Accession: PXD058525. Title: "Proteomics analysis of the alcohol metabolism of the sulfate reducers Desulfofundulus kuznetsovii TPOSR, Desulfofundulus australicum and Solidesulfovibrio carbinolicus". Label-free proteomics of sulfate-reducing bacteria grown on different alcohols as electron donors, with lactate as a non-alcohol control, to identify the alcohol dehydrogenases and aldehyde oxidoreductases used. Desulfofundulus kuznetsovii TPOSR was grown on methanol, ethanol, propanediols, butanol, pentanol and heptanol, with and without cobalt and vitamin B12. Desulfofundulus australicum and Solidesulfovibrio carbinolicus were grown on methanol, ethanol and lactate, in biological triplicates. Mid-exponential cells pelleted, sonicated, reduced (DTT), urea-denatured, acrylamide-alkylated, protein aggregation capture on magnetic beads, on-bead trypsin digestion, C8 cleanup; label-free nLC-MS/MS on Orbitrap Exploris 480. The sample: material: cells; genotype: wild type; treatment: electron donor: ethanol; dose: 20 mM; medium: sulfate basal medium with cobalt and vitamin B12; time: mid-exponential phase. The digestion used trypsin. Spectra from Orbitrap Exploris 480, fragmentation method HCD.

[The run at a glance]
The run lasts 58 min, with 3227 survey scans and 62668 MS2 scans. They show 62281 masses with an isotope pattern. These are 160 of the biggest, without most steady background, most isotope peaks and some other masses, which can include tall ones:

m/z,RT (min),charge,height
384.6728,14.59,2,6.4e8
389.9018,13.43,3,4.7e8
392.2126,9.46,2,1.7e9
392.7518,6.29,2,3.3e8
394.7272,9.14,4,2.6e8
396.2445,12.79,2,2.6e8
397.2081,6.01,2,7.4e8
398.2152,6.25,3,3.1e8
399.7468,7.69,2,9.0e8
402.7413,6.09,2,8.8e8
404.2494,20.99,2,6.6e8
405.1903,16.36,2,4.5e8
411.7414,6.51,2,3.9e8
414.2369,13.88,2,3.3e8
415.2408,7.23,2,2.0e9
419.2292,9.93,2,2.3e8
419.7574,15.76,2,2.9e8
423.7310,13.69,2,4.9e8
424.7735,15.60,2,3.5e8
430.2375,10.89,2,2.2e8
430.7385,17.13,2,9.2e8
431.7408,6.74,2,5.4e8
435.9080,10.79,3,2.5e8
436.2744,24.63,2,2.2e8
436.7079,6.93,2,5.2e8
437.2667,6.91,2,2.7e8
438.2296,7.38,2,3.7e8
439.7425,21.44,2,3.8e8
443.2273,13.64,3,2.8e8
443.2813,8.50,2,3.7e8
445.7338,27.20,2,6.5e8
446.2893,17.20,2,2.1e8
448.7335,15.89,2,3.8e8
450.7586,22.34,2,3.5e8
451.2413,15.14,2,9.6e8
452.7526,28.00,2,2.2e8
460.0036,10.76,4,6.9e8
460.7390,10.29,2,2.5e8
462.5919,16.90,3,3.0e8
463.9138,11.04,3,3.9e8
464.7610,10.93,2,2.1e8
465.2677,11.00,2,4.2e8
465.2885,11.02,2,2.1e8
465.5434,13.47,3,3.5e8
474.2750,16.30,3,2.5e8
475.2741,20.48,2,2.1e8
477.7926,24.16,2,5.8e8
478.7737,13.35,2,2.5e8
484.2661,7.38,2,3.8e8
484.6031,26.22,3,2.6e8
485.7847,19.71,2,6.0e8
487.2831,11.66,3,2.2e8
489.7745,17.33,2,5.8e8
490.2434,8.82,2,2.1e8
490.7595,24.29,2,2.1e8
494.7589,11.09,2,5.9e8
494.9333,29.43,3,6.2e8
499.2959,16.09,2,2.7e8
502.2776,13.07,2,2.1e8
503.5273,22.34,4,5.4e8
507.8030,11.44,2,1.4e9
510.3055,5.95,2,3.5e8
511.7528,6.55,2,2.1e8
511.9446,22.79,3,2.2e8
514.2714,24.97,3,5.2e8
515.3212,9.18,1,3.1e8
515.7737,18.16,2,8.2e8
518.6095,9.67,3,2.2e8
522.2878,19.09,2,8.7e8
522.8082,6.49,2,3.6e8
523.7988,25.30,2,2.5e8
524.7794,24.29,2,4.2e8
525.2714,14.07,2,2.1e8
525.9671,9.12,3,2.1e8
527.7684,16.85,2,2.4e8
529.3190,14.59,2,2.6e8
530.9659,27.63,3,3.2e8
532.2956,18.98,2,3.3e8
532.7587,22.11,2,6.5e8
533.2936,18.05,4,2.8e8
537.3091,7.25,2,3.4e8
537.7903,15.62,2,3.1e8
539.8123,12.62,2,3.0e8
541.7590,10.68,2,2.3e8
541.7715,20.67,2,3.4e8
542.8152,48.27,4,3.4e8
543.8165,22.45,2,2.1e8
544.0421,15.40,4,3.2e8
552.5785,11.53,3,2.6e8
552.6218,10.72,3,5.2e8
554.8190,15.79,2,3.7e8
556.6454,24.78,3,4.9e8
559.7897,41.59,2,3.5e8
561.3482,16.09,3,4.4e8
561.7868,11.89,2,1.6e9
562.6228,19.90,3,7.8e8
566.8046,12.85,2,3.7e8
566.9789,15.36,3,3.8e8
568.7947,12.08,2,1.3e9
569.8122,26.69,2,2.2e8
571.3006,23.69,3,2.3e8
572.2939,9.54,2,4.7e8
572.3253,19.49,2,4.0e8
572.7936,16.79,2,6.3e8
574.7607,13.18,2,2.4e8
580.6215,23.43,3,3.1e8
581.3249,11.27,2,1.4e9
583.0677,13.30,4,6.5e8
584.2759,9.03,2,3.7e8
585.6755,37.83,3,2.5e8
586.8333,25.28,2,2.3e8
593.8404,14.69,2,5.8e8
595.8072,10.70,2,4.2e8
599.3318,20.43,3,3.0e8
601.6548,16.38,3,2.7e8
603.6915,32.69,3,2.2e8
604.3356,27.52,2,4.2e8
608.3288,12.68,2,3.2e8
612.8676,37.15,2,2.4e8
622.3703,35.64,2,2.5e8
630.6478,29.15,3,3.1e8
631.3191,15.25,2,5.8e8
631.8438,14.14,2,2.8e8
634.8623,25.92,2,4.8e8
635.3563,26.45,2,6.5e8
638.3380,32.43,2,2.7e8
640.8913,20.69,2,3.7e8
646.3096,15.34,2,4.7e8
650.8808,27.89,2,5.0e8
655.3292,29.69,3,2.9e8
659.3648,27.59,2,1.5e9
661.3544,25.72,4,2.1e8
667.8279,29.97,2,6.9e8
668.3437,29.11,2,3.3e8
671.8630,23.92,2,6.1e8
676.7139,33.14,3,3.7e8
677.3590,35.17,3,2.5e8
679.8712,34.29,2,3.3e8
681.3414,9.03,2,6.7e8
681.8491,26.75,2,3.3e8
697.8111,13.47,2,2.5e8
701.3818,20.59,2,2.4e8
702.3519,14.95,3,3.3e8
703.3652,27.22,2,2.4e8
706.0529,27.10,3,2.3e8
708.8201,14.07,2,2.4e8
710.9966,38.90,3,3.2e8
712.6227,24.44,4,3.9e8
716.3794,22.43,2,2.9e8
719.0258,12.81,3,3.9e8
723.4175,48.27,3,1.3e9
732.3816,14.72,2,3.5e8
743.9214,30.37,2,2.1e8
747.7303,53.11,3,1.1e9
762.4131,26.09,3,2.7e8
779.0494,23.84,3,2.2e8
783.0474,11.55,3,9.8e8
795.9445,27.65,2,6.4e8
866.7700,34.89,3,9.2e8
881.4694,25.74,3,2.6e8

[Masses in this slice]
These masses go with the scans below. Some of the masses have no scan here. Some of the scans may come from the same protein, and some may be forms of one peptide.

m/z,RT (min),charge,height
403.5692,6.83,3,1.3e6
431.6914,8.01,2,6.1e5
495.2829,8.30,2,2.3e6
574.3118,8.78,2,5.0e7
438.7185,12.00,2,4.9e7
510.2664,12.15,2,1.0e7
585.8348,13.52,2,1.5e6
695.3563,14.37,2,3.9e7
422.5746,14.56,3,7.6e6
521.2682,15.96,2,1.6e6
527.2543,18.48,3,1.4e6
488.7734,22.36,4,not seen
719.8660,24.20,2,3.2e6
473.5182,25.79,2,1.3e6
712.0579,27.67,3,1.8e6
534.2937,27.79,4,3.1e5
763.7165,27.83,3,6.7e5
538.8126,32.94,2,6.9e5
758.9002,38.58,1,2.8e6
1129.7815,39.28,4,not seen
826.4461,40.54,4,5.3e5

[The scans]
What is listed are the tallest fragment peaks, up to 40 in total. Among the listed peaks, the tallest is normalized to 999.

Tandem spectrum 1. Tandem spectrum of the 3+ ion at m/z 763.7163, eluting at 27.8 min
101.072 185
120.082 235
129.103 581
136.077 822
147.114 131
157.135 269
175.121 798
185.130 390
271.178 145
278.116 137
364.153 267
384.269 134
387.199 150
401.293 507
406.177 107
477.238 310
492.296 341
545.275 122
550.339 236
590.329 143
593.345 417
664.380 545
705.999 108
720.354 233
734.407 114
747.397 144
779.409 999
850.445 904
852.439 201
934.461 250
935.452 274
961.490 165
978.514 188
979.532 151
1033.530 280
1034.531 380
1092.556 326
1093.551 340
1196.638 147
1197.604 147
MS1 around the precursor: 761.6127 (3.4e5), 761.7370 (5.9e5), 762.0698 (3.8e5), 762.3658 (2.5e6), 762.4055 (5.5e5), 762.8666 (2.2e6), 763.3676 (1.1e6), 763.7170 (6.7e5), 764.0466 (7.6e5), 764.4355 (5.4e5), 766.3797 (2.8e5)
Fragment annotation: 175.121 -> y1, 492.296 -> y4, 593.345 -> y5, 664.380 -> y6, 779.409 -> y7, 850.445 -> y8, 978.514 -> y9, 1092.556 -> y10, 185.130 -> b2, 934.461 -> b8, 1033.530 -> b9, 271.178 -> y2-17, 961.490 -> y9-17, 157.135 -> a2, 278.116 -> internal YN, 406.177 -> internal YNQ, 101.072 -> imm Q, 120.082 -> imm F, 136.077 -> imm Y, 1034.531 -> b9 13C, 1093.551 -> y10 13C
Sequence: LATFEKDEVYNQADATGFIR with an M+1 precursor - 0.98
From: Argininosuccinate synthase (argG, A0A4P6HL81, Solidesulfovibrio carbinolicus)

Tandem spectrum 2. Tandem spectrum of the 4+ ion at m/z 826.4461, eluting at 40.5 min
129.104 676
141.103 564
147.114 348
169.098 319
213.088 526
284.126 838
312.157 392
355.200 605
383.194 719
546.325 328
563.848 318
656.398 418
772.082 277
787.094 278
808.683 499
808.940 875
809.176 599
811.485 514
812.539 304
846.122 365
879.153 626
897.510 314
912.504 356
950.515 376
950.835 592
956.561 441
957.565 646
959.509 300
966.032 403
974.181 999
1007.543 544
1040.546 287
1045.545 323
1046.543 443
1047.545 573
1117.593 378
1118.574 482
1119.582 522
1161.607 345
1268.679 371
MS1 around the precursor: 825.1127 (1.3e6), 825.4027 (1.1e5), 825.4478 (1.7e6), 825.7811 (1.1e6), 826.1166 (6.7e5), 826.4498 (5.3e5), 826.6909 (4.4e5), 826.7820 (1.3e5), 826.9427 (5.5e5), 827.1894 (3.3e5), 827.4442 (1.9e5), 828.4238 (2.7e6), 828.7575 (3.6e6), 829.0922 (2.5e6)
Fragment annotation: 147.114 -> y1, 812.539 -> y8, 563.848 -> y11^2, 811.485 -> y16^2, 897.510 -> y18^2, 966.032 -> y19^2, 1161.607 -> y22^2, 1268.679 -> y24^2, 846.122 -> y24^3, 879.153 -> y25^3, 950.515 -> y27^3, 974.181 -> y28^3, 1045.545 -> y30^3, 808.683 -> y31^4, 169.098 -> b2, 284.126 -> b3, 383.194 -> b4, 129.104 -> y1-18, 141.103 -> a2, 355.200 -> a4, 213.088 -> internal PD, 312.157 -> internal PDV, 808.940 -> y31^4 13C
Sequence: APDVADVVTIDFEHGDPVAIDGEKLSPAALIK - 0.90
From: Argininosuccinate synthase (argG, A0A4P6HL81, Solidesulfovibrio carbinolicus)

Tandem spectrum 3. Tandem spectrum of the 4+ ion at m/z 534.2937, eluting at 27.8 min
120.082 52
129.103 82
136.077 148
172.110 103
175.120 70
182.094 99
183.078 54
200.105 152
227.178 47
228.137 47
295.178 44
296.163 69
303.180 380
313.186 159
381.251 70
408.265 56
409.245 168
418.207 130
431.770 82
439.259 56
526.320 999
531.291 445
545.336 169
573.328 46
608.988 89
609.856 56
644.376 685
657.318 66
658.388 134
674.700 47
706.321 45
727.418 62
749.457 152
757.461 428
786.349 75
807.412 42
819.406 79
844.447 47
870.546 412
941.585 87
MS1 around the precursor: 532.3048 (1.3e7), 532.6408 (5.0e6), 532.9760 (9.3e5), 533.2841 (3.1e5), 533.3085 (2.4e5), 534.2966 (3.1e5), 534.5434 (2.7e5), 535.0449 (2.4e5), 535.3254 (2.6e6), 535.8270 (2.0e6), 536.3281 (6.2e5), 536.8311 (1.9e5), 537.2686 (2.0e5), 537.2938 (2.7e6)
Fragment annotation: 175.120 -> y1, 431.770 -> y7^2, 545.336 -> y9^2, 609.856 -> y10^2, 658.388 -> y11^2, 439.259 -> y11^3, 844.447 -> y15^2, 608.988 -> y16^3, 295.178 -> b6^2, 819.406 -> b8, 136.077 -> imm Y
Sequence: IPVHAADDPENIVGIVYRR - 0.90
From: HlyC/CorC family transporter (C3Y92_10840, A0A4P6HKJ2, Solidesulfovibrio carbinolicus)

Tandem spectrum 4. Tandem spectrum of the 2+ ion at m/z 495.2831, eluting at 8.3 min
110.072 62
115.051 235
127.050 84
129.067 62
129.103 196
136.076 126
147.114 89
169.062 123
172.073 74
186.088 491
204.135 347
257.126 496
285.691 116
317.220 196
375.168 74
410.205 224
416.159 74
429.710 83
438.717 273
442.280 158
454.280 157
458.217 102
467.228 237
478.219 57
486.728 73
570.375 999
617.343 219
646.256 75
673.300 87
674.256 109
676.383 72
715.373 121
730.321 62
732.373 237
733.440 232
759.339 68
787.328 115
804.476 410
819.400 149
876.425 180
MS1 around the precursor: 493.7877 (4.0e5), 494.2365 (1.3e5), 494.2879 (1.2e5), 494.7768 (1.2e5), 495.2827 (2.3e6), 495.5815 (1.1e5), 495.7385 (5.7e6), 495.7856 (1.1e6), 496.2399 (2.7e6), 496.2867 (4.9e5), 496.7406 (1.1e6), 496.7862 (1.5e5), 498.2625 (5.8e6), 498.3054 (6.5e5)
Fragment annotation: 147.114 -> y1, 570.375 -> y5, 285.691 -> y5^2, 733.440 -> y6, 804.476 -> y7, 186.088 -> b2, 257.126 -> b3, 129.103 -> y1-18, 169.062 -> b2-17, 136.076 -> imm Y
Sequence: GQAYPLGRK - 0.99
From: Argininosuccinate synthase (argG, A0A4P6HL81, Solidesulfovibrio carbinolicus)
Probably co-isolated: GGGSDYHLGK, 2+, precursor 495.74. Ions: 115.051 -> b2, 172.073 -> b3, 204.135 -> y2, 317.220 -> y3, 454.280 -> y4, 617.343 -> y5, 674.256 -> b7, 732.373 -> y6, 819.400 -> y7, 876.425 -> y8

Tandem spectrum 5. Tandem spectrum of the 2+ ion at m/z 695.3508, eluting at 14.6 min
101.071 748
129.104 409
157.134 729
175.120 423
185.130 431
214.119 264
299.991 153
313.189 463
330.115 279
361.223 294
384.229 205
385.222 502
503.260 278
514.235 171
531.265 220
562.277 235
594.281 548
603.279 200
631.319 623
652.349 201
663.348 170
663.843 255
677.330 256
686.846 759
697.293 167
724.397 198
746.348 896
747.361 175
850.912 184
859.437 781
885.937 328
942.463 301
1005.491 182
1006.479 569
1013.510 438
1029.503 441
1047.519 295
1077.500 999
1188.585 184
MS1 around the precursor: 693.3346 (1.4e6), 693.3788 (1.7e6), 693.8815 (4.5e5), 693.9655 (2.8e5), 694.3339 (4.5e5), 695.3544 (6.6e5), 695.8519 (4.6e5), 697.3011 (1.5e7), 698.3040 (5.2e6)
Fragment annotation: 175.120 -> y1, 503.260 -> y4, 631.319 -> y5, 746.348 -> y6, 859.437 -> y7, 1006.479 -> y8, 1077.500 -> y9, 603.279 -> y10^2, 185.130 -> b2, 313.189 -> b3, 384.229 -> b4, 531.265 -> b5, 1013.510 -> y9-64, 594.281 -> y10-18^2, 514.235 -> b5-17, 157.134 -> a2, 663.348 -> p-64^2, 686.846 -> p-17^2, 101.071 -> imm Q
Sequence: ALQAM(ox)IDQAQER - 0.99
From: Argininosuccinate synthase (argG, A0A4P6HL81, Solidesulfovibrio carbinolicus)

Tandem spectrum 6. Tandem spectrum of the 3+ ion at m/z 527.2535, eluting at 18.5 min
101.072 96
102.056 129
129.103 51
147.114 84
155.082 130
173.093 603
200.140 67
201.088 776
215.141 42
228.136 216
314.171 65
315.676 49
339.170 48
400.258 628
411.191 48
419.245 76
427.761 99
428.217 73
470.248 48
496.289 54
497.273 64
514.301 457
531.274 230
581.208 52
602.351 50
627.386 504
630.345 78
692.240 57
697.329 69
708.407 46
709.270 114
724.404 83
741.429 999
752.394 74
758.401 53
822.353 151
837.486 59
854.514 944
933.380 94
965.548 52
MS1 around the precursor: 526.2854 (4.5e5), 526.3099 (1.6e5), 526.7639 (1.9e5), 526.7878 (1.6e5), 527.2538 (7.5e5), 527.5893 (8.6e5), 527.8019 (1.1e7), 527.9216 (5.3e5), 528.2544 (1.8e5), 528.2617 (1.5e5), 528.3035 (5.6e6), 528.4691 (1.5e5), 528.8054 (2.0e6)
Fragment annotation: none
Sequence: no reliable match
Several fragments fit a peptide of similar m/z: AELNINPGVK, 2+, precursor 527.80. Ions: 147.114 -> y1, 201.088 -> b2, 314.171 -> b3, 400.258 -> y4, 428.217 -> b4, 514.301 -> y5, 627.386 -> y6, 741.429 -> y7, 752.394 -> b7, 854.514 -> y8

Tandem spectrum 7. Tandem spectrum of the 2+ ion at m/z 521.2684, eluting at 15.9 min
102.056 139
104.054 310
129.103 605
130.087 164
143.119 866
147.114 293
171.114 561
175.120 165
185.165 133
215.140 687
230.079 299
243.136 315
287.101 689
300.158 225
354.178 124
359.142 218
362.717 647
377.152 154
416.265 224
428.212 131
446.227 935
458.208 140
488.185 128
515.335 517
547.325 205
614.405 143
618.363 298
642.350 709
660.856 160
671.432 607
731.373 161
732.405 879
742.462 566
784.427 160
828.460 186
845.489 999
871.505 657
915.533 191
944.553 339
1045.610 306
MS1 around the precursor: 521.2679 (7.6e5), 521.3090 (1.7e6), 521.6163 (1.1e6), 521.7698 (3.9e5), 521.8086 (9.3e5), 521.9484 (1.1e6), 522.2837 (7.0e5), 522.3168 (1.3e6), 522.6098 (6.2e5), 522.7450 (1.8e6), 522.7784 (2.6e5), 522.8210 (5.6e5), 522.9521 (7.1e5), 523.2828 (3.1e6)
Fragment annotation: 147.114 -> y1, 446.227 -> y4, 642.350 -> y6, 230.079 -> b2, 287.101 -> b3, 129.103 -> y1-18, 130.087 -> y1-17, 428.212 -> y4-18
Sequence: DNGIPVPSDK - 0.99
From: Argininosuccinate synthase (argG, A0A4P6HL81, Solidesulfovibrio carbinolicus)
Probably co-isolated: AVEAGVVAVAR, 2+, precursor 521.31. Ions: 171.114 -> b2, 175.120 -> y1, 300.158 -> b3, 416.265 -> y4, 515.335 -> y5, 614.405 -> y6, 742.462 -> y8, 871.505 -> y9

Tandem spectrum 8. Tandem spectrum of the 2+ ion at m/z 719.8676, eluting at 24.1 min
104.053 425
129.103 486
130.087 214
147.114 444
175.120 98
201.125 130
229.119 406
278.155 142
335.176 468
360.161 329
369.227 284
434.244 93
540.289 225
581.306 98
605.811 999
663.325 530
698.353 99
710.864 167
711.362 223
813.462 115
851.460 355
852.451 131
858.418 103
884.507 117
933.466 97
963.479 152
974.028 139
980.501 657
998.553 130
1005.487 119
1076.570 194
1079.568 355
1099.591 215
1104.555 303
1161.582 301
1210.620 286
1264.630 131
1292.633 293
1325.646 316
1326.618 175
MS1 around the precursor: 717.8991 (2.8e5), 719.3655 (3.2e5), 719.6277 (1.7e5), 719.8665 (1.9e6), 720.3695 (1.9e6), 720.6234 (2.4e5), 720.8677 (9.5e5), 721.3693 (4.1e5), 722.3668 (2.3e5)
Fragment annotation: 147.114 -> y1, 278.155 -> y2, 335.176 -> y3, 434.244 -> y4, 851.460 -> y7, 980.501 -> y8, 1079.568 -> y9, 540.289 -> y9^2, 1210.620 -> y10, 605.811 -> y10^2, 1325.646 -> y11, 663.325 -> y11^2, 229.119 -> b2, 360.161 -> b3, 858.418 -> b7, 1005.487 -> b8, 1104.555 -> b9, 1161.582 -> b10, 129.103 -> y1-18, 130.087 -> y1-17, 963.479 -> y8-17, 201.125 -> a2, 710.864 -> p-18^2, 104.053 -> imm M, 711.362 -> p-18^2 13C
Sequence: IDMVENRFVGMK - 0.99
From: Argininosuccinate synthase (argG, A0A4P6HL81, Solidesulfovibrio carbinolicus)

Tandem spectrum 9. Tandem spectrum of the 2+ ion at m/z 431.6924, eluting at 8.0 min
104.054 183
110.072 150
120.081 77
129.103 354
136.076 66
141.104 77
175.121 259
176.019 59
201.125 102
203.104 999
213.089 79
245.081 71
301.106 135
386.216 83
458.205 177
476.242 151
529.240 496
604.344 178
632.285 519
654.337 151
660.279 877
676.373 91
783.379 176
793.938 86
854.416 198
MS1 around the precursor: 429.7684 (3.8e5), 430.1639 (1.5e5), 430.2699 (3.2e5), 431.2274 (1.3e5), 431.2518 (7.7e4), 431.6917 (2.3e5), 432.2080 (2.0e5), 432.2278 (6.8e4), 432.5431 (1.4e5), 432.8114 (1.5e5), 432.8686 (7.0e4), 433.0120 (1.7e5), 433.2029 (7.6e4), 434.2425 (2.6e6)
Fragment annotation: 203.104 -> y2, 458.205 -> b4, 529.240 -> b5, 660.279 -> b6, 632.285 -> a6, 104.054 -> imm M
Sequence: ARDDAMPS - 0.90
From: HlyC/CorC family transporter (C3Y92_10840, A0A4P6HKJ2, Solidesulfovibrio carbinolicus)

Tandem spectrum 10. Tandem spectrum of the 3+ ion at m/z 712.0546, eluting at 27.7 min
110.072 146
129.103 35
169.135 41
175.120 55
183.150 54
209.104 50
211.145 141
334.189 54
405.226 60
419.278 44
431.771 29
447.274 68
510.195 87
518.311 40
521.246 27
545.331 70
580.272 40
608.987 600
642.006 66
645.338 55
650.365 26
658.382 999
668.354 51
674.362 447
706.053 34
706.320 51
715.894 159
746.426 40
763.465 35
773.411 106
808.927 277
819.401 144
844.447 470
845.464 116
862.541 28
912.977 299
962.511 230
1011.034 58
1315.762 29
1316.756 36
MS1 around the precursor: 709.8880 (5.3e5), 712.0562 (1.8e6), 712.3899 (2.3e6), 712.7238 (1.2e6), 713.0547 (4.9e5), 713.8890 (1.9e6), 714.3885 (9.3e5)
The same neutral mass as scan 3, in a different charge state and at about the same time. The peaks in common include that scan's b8, y1, y7^2, y9^2, y11^2, y15^2 and y16^3.
Fragment annotation: 175.120 -> y1, 763.465 -> y6, 862.541 -> y7, 431.771 -> y7^2, 545.331 -> y9^2, 1315.762 -> y11, 658.382 -> y11^2, 715.894 -> y12^2, 773.411 -> y13^2, 808.927 -> y14^2, 844.447 -> y15^2, 912.977 -> y16^2, 608.987 -> y16^3, 962.511 -> y17^2, 642.006 -> y17^3, 1011.034 -> y18^2, 674.362 -> y18^3, 211.145 -> b2, 447.274 -> b4, 518.311 -> b5, 819.401 -> b8, 580.272 -> b11^2, 746.426 -> y6-17, 183.150 -> a2, 419.278 -> a4, 706.053 -> p-18^3, 209.104 -> internal HA, 334.189 -> internal PVH, 405.226 -> internal PVHA, 110.072 -> imm H, 1316.756 -> y11 13C
Sequence: IPVHAADDPENIVGIVYRR - 0.99
From: HlyC/CorC family transporter (C3Y92_10840, A0A4P6HKJ2, Solidesulfovibrio carbinolicus)

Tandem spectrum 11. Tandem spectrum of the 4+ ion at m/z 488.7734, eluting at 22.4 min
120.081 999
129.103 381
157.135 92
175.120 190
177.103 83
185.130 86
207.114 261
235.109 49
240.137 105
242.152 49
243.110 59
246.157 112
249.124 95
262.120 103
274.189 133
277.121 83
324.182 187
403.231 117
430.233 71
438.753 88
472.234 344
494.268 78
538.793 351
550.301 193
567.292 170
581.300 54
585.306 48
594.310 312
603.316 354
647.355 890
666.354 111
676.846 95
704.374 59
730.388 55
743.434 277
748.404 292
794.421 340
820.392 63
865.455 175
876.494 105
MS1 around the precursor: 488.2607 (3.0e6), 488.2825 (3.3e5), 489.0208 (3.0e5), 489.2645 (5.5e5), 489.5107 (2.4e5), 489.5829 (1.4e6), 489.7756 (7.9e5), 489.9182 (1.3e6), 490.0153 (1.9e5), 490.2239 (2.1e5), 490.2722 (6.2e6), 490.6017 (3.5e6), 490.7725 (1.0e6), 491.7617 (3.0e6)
Fragment annotation: none
Sequence: unknown

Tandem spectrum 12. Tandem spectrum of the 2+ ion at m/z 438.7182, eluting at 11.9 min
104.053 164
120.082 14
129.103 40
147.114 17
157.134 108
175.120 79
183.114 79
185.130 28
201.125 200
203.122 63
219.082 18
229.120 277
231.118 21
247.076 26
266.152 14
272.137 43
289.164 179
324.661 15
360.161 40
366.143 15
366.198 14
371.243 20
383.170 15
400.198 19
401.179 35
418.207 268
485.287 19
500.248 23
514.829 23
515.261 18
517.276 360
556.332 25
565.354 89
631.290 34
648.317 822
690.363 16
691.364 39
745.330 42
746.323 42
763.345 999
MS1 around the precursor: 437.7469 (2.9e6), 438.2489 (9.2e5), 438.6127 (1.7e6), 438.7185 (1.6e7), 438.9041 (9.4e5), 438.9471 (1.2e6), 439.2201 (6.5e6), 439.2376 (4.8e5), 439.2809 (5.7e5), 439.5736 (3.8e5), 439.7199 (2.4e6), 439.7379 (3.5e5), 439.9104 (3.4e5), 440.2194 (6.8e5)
Compared with scan 8, this peptide measures about 562.30 Da lighter. Recurring here: that scan's b2 and b3. Shifted by that mass, divided by the ion's charge: scan 8's y7 to 289.164 (y2 here), y8 to 418.207 (y3 here), y9 to 517.276 (y4 here), y10 to 648.317 (y5 here), y10^2 to 324.661 (y5^2 here).
Fragment annotation: 175.120 -> y1, 289.164 -> y2, 418.207 -> y3, 517.276 -> y4, 648.317 -> y5, 324.661 -> y5^2, 763.345 -> y6, 229.120 -> b2, 360.161 -> b3, 272.137 -> y2-17, 400.198 -> y3-18, 401.179 -> y3-17, 500.248 -> y4-17, 631.290 -> y5-17, 745.330 -> y6-18, 746.323 -> y6-17, 201.125 -> a2, 203.122 -> internal MV-28, 219.082 -> internal DM-28, 231.118 -> internal MV, 247.076 -> internal DM, 104.053 -> imm M
Sequence: IDMVENR - 0.99
From: Argininosuccinate synthase (argG, A0A4P6HL81, Solidesulfovibrio carbinolicus)

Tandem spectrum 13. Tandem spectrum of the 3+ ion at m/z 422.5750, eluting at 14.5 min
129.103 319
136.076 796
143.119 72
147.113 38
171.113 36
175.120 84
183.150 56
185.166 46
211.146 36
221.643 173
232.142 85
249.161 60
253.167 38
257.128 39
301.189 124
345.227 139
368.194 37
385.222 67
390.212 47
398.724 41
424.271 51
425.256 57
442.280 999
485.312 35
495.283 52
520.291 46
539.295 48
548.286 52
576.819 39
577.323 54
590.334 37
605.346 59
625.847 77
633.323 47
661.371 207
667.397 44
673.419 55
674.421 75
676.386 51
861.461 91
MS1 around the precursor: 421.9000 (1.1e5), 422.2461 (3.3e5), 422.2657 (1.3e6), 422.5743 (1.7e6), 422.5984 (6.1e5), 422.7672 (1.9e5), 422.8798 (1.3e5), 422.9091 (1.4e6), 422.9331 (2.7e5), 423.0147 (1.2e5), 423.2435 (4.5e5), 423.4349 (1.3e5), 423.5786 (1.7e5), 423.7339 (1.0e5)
Fragment annotation: 175.120 -> y1, 232.142 -> y2, 345.227 -> y3, 442.280 -> y4, 221.643 -> y4^2, 605.346 -> y5, 676.386 -> y6, 861.461 -> y8, 495.283 -> y9^2, 576.819 -> y10^2, 590.334 -> b5, 661.371 -> b6, 425.256 -> y4-17, 249.161 -> a2, 143.119 -> internal LG-28, 171.113 -> internal LG, 183.150 -> internal PL-28, 211.146 -> internal PL, 257.128 -> internal GQA, 385.222 -> internal KGQA, 136.076 -> imm Y, 577.323 -> y10^2 13C
Sequence: LYKGQAYPLGR - 0.99
From: Argininosuccinate synthase (argG, A0A4P6HL81, Solidesulfovibrio carbinolicus)
Probably co-isolated: LRPGDKLALPGK, 3+, precursor 422.27. Ions: 147.113 -> y1, 301.189 -> y3, 424.271 -> b4, 485.312 -> y5, 539.295 -> b5, 667.397 -> b6

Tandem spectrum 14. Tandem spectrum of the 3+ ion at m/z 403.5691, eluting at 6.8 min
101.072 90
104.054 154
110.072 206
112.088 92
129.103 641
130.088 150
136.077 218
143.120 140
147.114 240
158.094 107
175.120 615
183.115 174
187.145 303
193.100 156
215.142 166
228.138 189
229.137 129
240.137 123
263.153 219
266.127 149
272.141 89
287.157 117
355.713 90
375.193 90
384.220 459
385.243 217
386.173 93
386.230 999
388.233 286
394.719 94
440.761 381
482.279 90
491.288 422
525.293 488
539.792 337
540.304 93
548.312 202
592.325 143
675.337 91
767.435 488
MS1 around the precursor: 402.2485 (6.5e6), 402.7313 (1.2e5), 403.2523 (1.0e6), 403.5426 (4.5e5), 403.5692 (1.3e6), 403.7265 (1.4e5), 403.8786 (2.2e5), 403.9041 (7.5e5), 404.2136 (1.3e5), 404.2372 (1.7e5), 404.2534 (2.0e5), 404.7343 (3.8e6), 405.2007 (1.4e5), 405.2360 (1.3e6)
Fragment annotation: 175.120 -> y1, 388.233 -> y4, 525.293 -> y5, 263.153 -> y5^2, 355.713 -> y7^2, 767.435 -> y8, 384.220 -> y8^2, 440.761 -> y9^2, 491.288 -> y10^2, 548.312 -> y11^2, 228.138 -> b2, 158.094 -> y1-17, 482.279 -> y10-18^2, 539.792 -> y11-17^2, 187.145 -> internal TL-28, 215.142 -> internal TL, 110.072 -> imm H, 112.088 -> imm R-17
Sequence: LNTLGGKHGVGR - 0.99
From: Argininosuccinate synthase (argG, A0A4P6HL81, Solidesulfovibrio carbinolicus)

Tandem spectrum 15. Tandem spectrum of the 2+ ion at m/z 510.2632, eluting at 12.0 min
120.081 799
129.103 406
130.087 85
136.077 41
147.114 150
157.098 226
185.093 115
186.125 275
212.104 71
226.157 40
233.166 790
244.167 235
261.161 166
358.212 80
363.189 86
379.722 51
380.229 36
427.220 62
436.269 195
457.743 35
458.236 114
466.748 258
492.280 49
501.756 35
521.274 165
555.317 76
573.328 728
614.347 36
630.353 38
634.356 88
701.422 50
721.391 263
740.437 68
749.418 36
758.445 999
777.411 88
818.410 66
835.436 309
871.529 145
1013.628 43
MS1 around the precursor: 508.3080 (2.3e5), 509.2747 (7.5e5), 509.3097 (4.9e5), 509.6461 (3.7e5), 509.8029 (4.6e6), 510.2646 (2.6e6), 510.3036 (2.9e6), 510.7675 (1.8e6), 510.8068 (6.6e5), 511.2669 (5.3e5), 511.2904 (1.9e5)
Fragment annotation: 147.114 -> y1, 244.167 -> y2, 358.212 -> y3, 521.274 -> y4, 634.356 -> y5, 721.391 -> y6, 835.436 -> y7, 466.748 -> y8^2, 185.093 -> b2, 129.103 -> y1-18, 130.087 -> y1-17, 226.157 -> y2-18, 818.410 -> y7-17, 457.743 -> y8-18^2, 458.236 -> y8-17^2, 157.098 -> a2, 501.756 -> p-17^2, 136.077 -> imm Y
Sequence: SPNSLYNPK - 0.99
From: Argininosuccinate synthase (argG, A0A4P6HL81, Solidesulfovibrio carbinolicus)
Probably co-isolated: FLGKPLSEK, 2+, precursor 509.80. Ions: 261.161 -> b2, 363.189 -> y3, 573.328 -> y5, 701.422 -> y6, 758.445 -> y7, 871.529 -> y8

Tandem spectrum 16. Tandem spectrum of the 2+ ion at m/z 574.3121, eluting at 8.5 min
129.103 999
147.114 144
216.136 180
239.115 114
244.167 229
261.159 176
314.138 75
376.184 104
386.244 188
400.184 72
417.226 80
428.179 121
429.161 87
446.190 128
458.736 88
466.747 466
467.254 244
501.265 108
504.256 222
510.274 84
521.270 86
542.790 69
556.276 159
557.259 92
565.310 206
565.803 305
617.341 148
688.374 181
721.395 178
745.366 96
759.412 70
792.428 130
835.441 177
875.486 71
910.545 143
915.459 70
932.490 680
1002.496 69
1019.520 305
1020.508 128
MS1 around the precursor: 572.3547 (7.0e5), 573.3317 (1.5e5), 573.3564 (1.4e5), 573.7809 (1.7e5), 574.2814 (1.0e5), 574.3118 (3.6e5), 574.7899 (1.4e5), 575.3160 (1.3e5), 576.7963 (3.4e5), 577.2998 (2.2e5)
Compared with scan 15, this peptide measures about 128.10 Da heavier. Shared peaks include scan 15's y1, y2, y4, y6, y7 and y8^2.
Fragment annotation: 147.114 -> y1, 244.167 -> y2, 521.270 -> y4, 721.395 -> y6, 835.441 -> y7, 932.490 -> y8, 466.747 -> y8^2, 1019.520 -> y9, 510.274 -> y9^2, 216.136 -> b2, 501.265 -> b9^2, 129.103 -> y1-18, 504.256 -> y4-17, 617.341 -> y5-17, 915.459 -> y8-17, 1002.496 -> y9-17, 565.310 -> p-18^2, 565.803 -> p-17^2
Sequence: KSPNSLYNPK - 0.99
From: Argininosuccinate synthase (argG, A0A4P6HL81, Solidesulfovibrio carbinolicus)

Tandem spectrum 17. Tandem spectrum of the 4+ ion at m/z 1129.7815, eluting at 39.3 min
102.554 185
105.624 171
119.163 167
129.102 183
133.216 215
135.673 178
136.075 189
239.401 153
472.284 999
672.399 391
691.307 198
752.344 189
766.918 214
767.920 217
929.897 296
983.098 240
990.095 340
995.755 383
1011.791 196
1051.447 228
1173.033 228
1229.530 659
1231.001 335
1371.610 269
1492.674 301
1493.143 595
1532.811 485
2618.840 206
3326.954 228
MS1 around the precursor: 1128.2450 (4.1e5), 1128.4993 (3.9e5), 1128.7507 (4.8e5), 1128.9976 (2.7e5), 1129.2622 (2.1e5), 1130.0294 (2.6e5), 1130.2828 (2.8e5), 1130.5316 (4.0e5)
Fragment annotation: 472.284 -> y4, 672.399 -> y6, 1532.811 -> y14, 766.918 -> y14^2, 691.307 -> b12^2, 1229.530 -> b22^2, 129.102 -> y1-18, 136.075 -> imm Y
Sequence: GSDHSMDRNLMHLSFEGGELEDPWNEPSADTYLLTVPVEK - 0.60; another sequence or form - 0.40
From: Argininosuccinate synthase (argG, A0A4P6HL81, Solidesulfovibrio carbinolicus), if the peptide is right

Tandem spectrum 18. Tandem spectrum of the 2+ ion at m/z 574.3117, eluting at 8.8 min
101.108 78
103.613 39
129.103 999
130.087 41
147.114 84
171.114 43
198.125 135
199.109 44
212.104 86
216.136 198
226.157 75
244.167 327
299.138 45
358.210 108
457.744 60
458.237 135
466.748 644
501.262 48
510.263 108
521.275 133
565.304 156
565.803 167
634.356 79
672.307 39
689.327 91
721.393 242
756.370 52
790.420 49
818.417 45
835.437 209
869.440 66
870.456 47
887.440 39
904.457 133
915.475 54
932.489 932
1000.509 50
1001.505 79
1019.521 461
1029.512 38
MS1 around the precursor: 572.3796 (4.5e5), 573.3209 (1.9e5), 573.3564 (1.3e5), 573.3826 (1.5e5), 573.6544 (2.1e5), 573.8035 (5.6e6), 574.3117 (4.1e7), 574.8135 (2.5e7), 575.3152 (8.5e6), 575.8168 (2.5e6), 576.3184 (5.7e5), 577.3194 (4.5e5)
Same precursor as scan 16 and at about the same time. Recurring here: that scan's y2, y4, y6, y7, y8, y8^2, y9 and y9^2.
Fragment annotation: 147.114 -> y1, 244.167 -> y2, 358.210 -> y3, 521.275 -> y4, 634.356 -> y5, 721.393 -> y6, 835.437 -> y7, 932.489 -> y8, 466.748 -> y8^2, 1019.521 -> y9, 510.263 -> y9^2, 216.136 -> b2, 790.420 -> b7, 904.457 -> b8, 1001.505 -> b9, 501.262 -> b9^2, 129.103 -> y1-18, 130.087 -> y1-17, 226.157 -> y2-18, 818.417 -> y7-17, 457.744 -> y8-18^2, 458.237 -> y8-17^2, 198.125 -> b2-18, 199.109 -> b2-17, 101.108 -> a1, 565.304 -> p-18^2, 565.803 -> p-17^2, 212.104 -> internal PN, 299.138 -> internal SPN, 689.327 -> internal PNSLYN
Sequence: KSPNSLYNPK - 0.99
From: Argininosuccinate synthase (argG, A0A4P6HL81, Solidesulfovibrio carbinolicus)

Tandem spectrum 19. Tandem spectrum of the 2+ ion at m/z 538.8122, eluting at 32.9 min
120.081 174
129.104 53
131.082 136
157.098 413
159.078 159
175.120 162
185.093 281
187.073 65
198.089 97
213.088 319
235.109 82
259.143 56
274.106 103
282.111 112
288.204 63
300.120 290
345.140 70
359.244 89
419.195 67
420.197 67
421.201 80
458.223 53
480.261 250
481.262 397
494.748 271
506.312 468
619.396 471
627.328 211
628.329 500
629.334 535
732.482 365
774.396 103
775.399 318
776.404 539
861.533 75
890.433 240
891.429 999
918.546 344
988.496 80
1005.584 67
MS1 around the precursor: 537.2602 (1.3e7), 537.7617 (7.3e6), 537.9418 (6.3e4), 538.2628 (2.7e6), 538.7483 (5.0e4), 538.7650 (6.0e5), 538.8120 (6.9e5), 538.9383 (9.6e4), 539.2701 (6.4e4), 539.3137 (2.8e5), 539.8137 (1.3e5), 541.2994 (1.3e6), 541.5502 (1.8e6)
Fragment annotation: 175.120 -> y1, 288.204 -> y2, 359.244 -> y3, 506.312 -> y4, 619.396 -> y5, 732.482 -> y6, 861.533 -> y7, 918.546 -> y8, 1005.584 -> y9, 159.078 -> b2, 345.140 -> b4, 458.223 -> b5, 198.089 -> b3-18, 131.082 -> a2, 274.106 -> internal SGE, 120.081 -> imm F
Sequence: ASGELLFALR - 0.99
From: HlyC/CorC family transporter (C3Y92_10840, A0A4P6HKJ2, Solidesulfovibrio carbinolicus)
Probably co-isolated: SPDFFGFTR, 2+, precursor 537.26. Ions: 185.093 -> b2, 300.120 -> b3, 480.261 -> y4, 627.328 -> y5, 774.396 -> y6

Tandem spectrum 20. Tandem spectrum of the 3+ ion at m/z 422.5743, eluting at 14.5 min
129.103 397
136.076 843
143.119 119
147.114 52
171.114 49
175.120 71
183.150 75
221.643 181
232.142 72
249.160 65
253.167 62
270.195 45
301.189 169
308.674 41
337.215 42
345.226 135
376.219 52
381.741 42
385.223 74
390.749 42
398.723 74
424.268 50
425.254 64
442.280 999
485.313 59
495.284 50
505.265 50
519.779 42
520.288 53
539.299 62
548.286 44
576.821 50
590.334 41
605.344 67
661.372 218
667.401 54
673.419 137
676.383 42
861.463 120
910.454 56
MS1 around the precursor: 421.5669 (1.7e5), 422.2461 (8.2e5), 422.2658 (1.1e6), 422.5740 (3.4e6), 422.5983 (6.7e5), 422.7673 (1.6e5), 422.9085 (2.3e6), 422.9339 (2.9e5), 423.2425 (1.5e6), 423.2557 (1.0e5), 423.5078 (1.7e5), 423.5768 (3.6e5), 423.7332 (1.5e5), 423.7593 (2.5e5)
The same precursor as scan 13 and at about the same time. Recurring here: that scan's y3, y4, y4^2, y5, y6, y8, y9^2 and y10^2.
Fragment annotation: 175.120 -> y1, 232.142 -> y2, 345.226 -> y3, 442.280 -> y4, 221.643 -> y4^2, 605.344 -> y5, 676.383 -> y6, 861.463 -> y8, 495.284 -> y9^2, 576.821 -> y10^2, 590.334 -> b5, 661.372 -> b6, 425.254 -> y4-17, 249.160 -> a2, 143.119 -> internal LG-28, 171.114 -> internal LG, 385.223 -> internal KGQA, 136.076 -> imm Y
Sequence: LYKGQAYPLGR - 0.99
From: Argininosuccinate synthase (argG, A0A4P6HL81, Solidesulfovibrio carbinolicus)
Probably co-isolated: LRPGDKLALPGK, 3+, precursor 422.27. Ions: 147.114 -> y1, 270.195 -> b2, 301.189 -> y3, 424.268 -> b4, 485.313 -> y5, 539.299 -> b5

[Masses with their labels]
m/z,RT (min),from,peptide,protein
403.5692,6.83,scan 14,LNTLGGKHGVGR,argG
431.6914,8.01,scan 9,ARDDAMPS,HlyC/CorC family transporter (A0A4P6HKJ2)
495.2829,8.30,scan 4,GQAYPLGRK,argG
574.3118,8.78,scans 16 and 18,KSPNSLYNPK,argG
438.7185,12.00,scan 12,IDMVENR,argG
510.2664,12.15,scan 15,SPNSLYNPK,argG
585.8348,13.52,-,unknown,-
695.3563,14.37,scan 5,ALQAM(ox)IDQAQER,argG
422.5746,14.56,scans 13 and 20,LYKGQAYPLGR,argG
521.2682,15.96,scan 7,DNGIPVPSDK,argG
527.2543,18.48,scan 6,unknown,-
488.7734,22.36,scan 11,unknown,-
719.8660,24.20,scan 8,IDMVENRFVGMK,argG
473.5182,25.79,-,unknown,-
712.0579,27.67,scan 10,IPVHAADDPENIVGIVYRR,HlyC/CorC family transporter (A0A4P6HKJ2)
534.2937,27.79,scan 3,IPVHAADDPENIVGIVYRR,HlyC/CorC family transporter (A0A4P6HKJ2)
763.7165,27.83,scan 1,LATFEKDEVYNQADATGFIR with an M+1 precursor,argG
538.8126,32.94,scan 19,ASGELLFALR,HlyC/CorC family transporter (A0A4P6HKJ2)
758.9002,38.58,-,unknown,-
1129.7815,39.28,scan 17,GSDHSMDRNLMHLSFEGGELEDPWNEPSADTYLLTVPVEK (uncertain),"argG, if the peptide is right"
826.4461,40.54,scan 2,APDVADVVTIDFEHGDPVAIDGEKLSPAALIK,argG

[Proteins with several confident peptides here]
- Scans 1, 2, 4, 5, 7, 8, 12, 13, 14, 15, 16, 18 and 20: 11 peptides of Argininosuccinate synthase (argG, A0A4P6HL81, Solidesulfovibrio carbinolicus). These scans cover residues 163-172, 214-245, 247-270, 326-337 and 346-386 of its 397 residues. Scan 17 may belong here too.
- Scans 3, 9, 10 and 19: 3 peptides of HlyC/CorC family transporter (C3Y92_10840, A0A4P6HKJ2, Solidesulfovibrio carbinolicus). These scans cover residues 42-51, 229-247 and 346-353 of its 353 residues.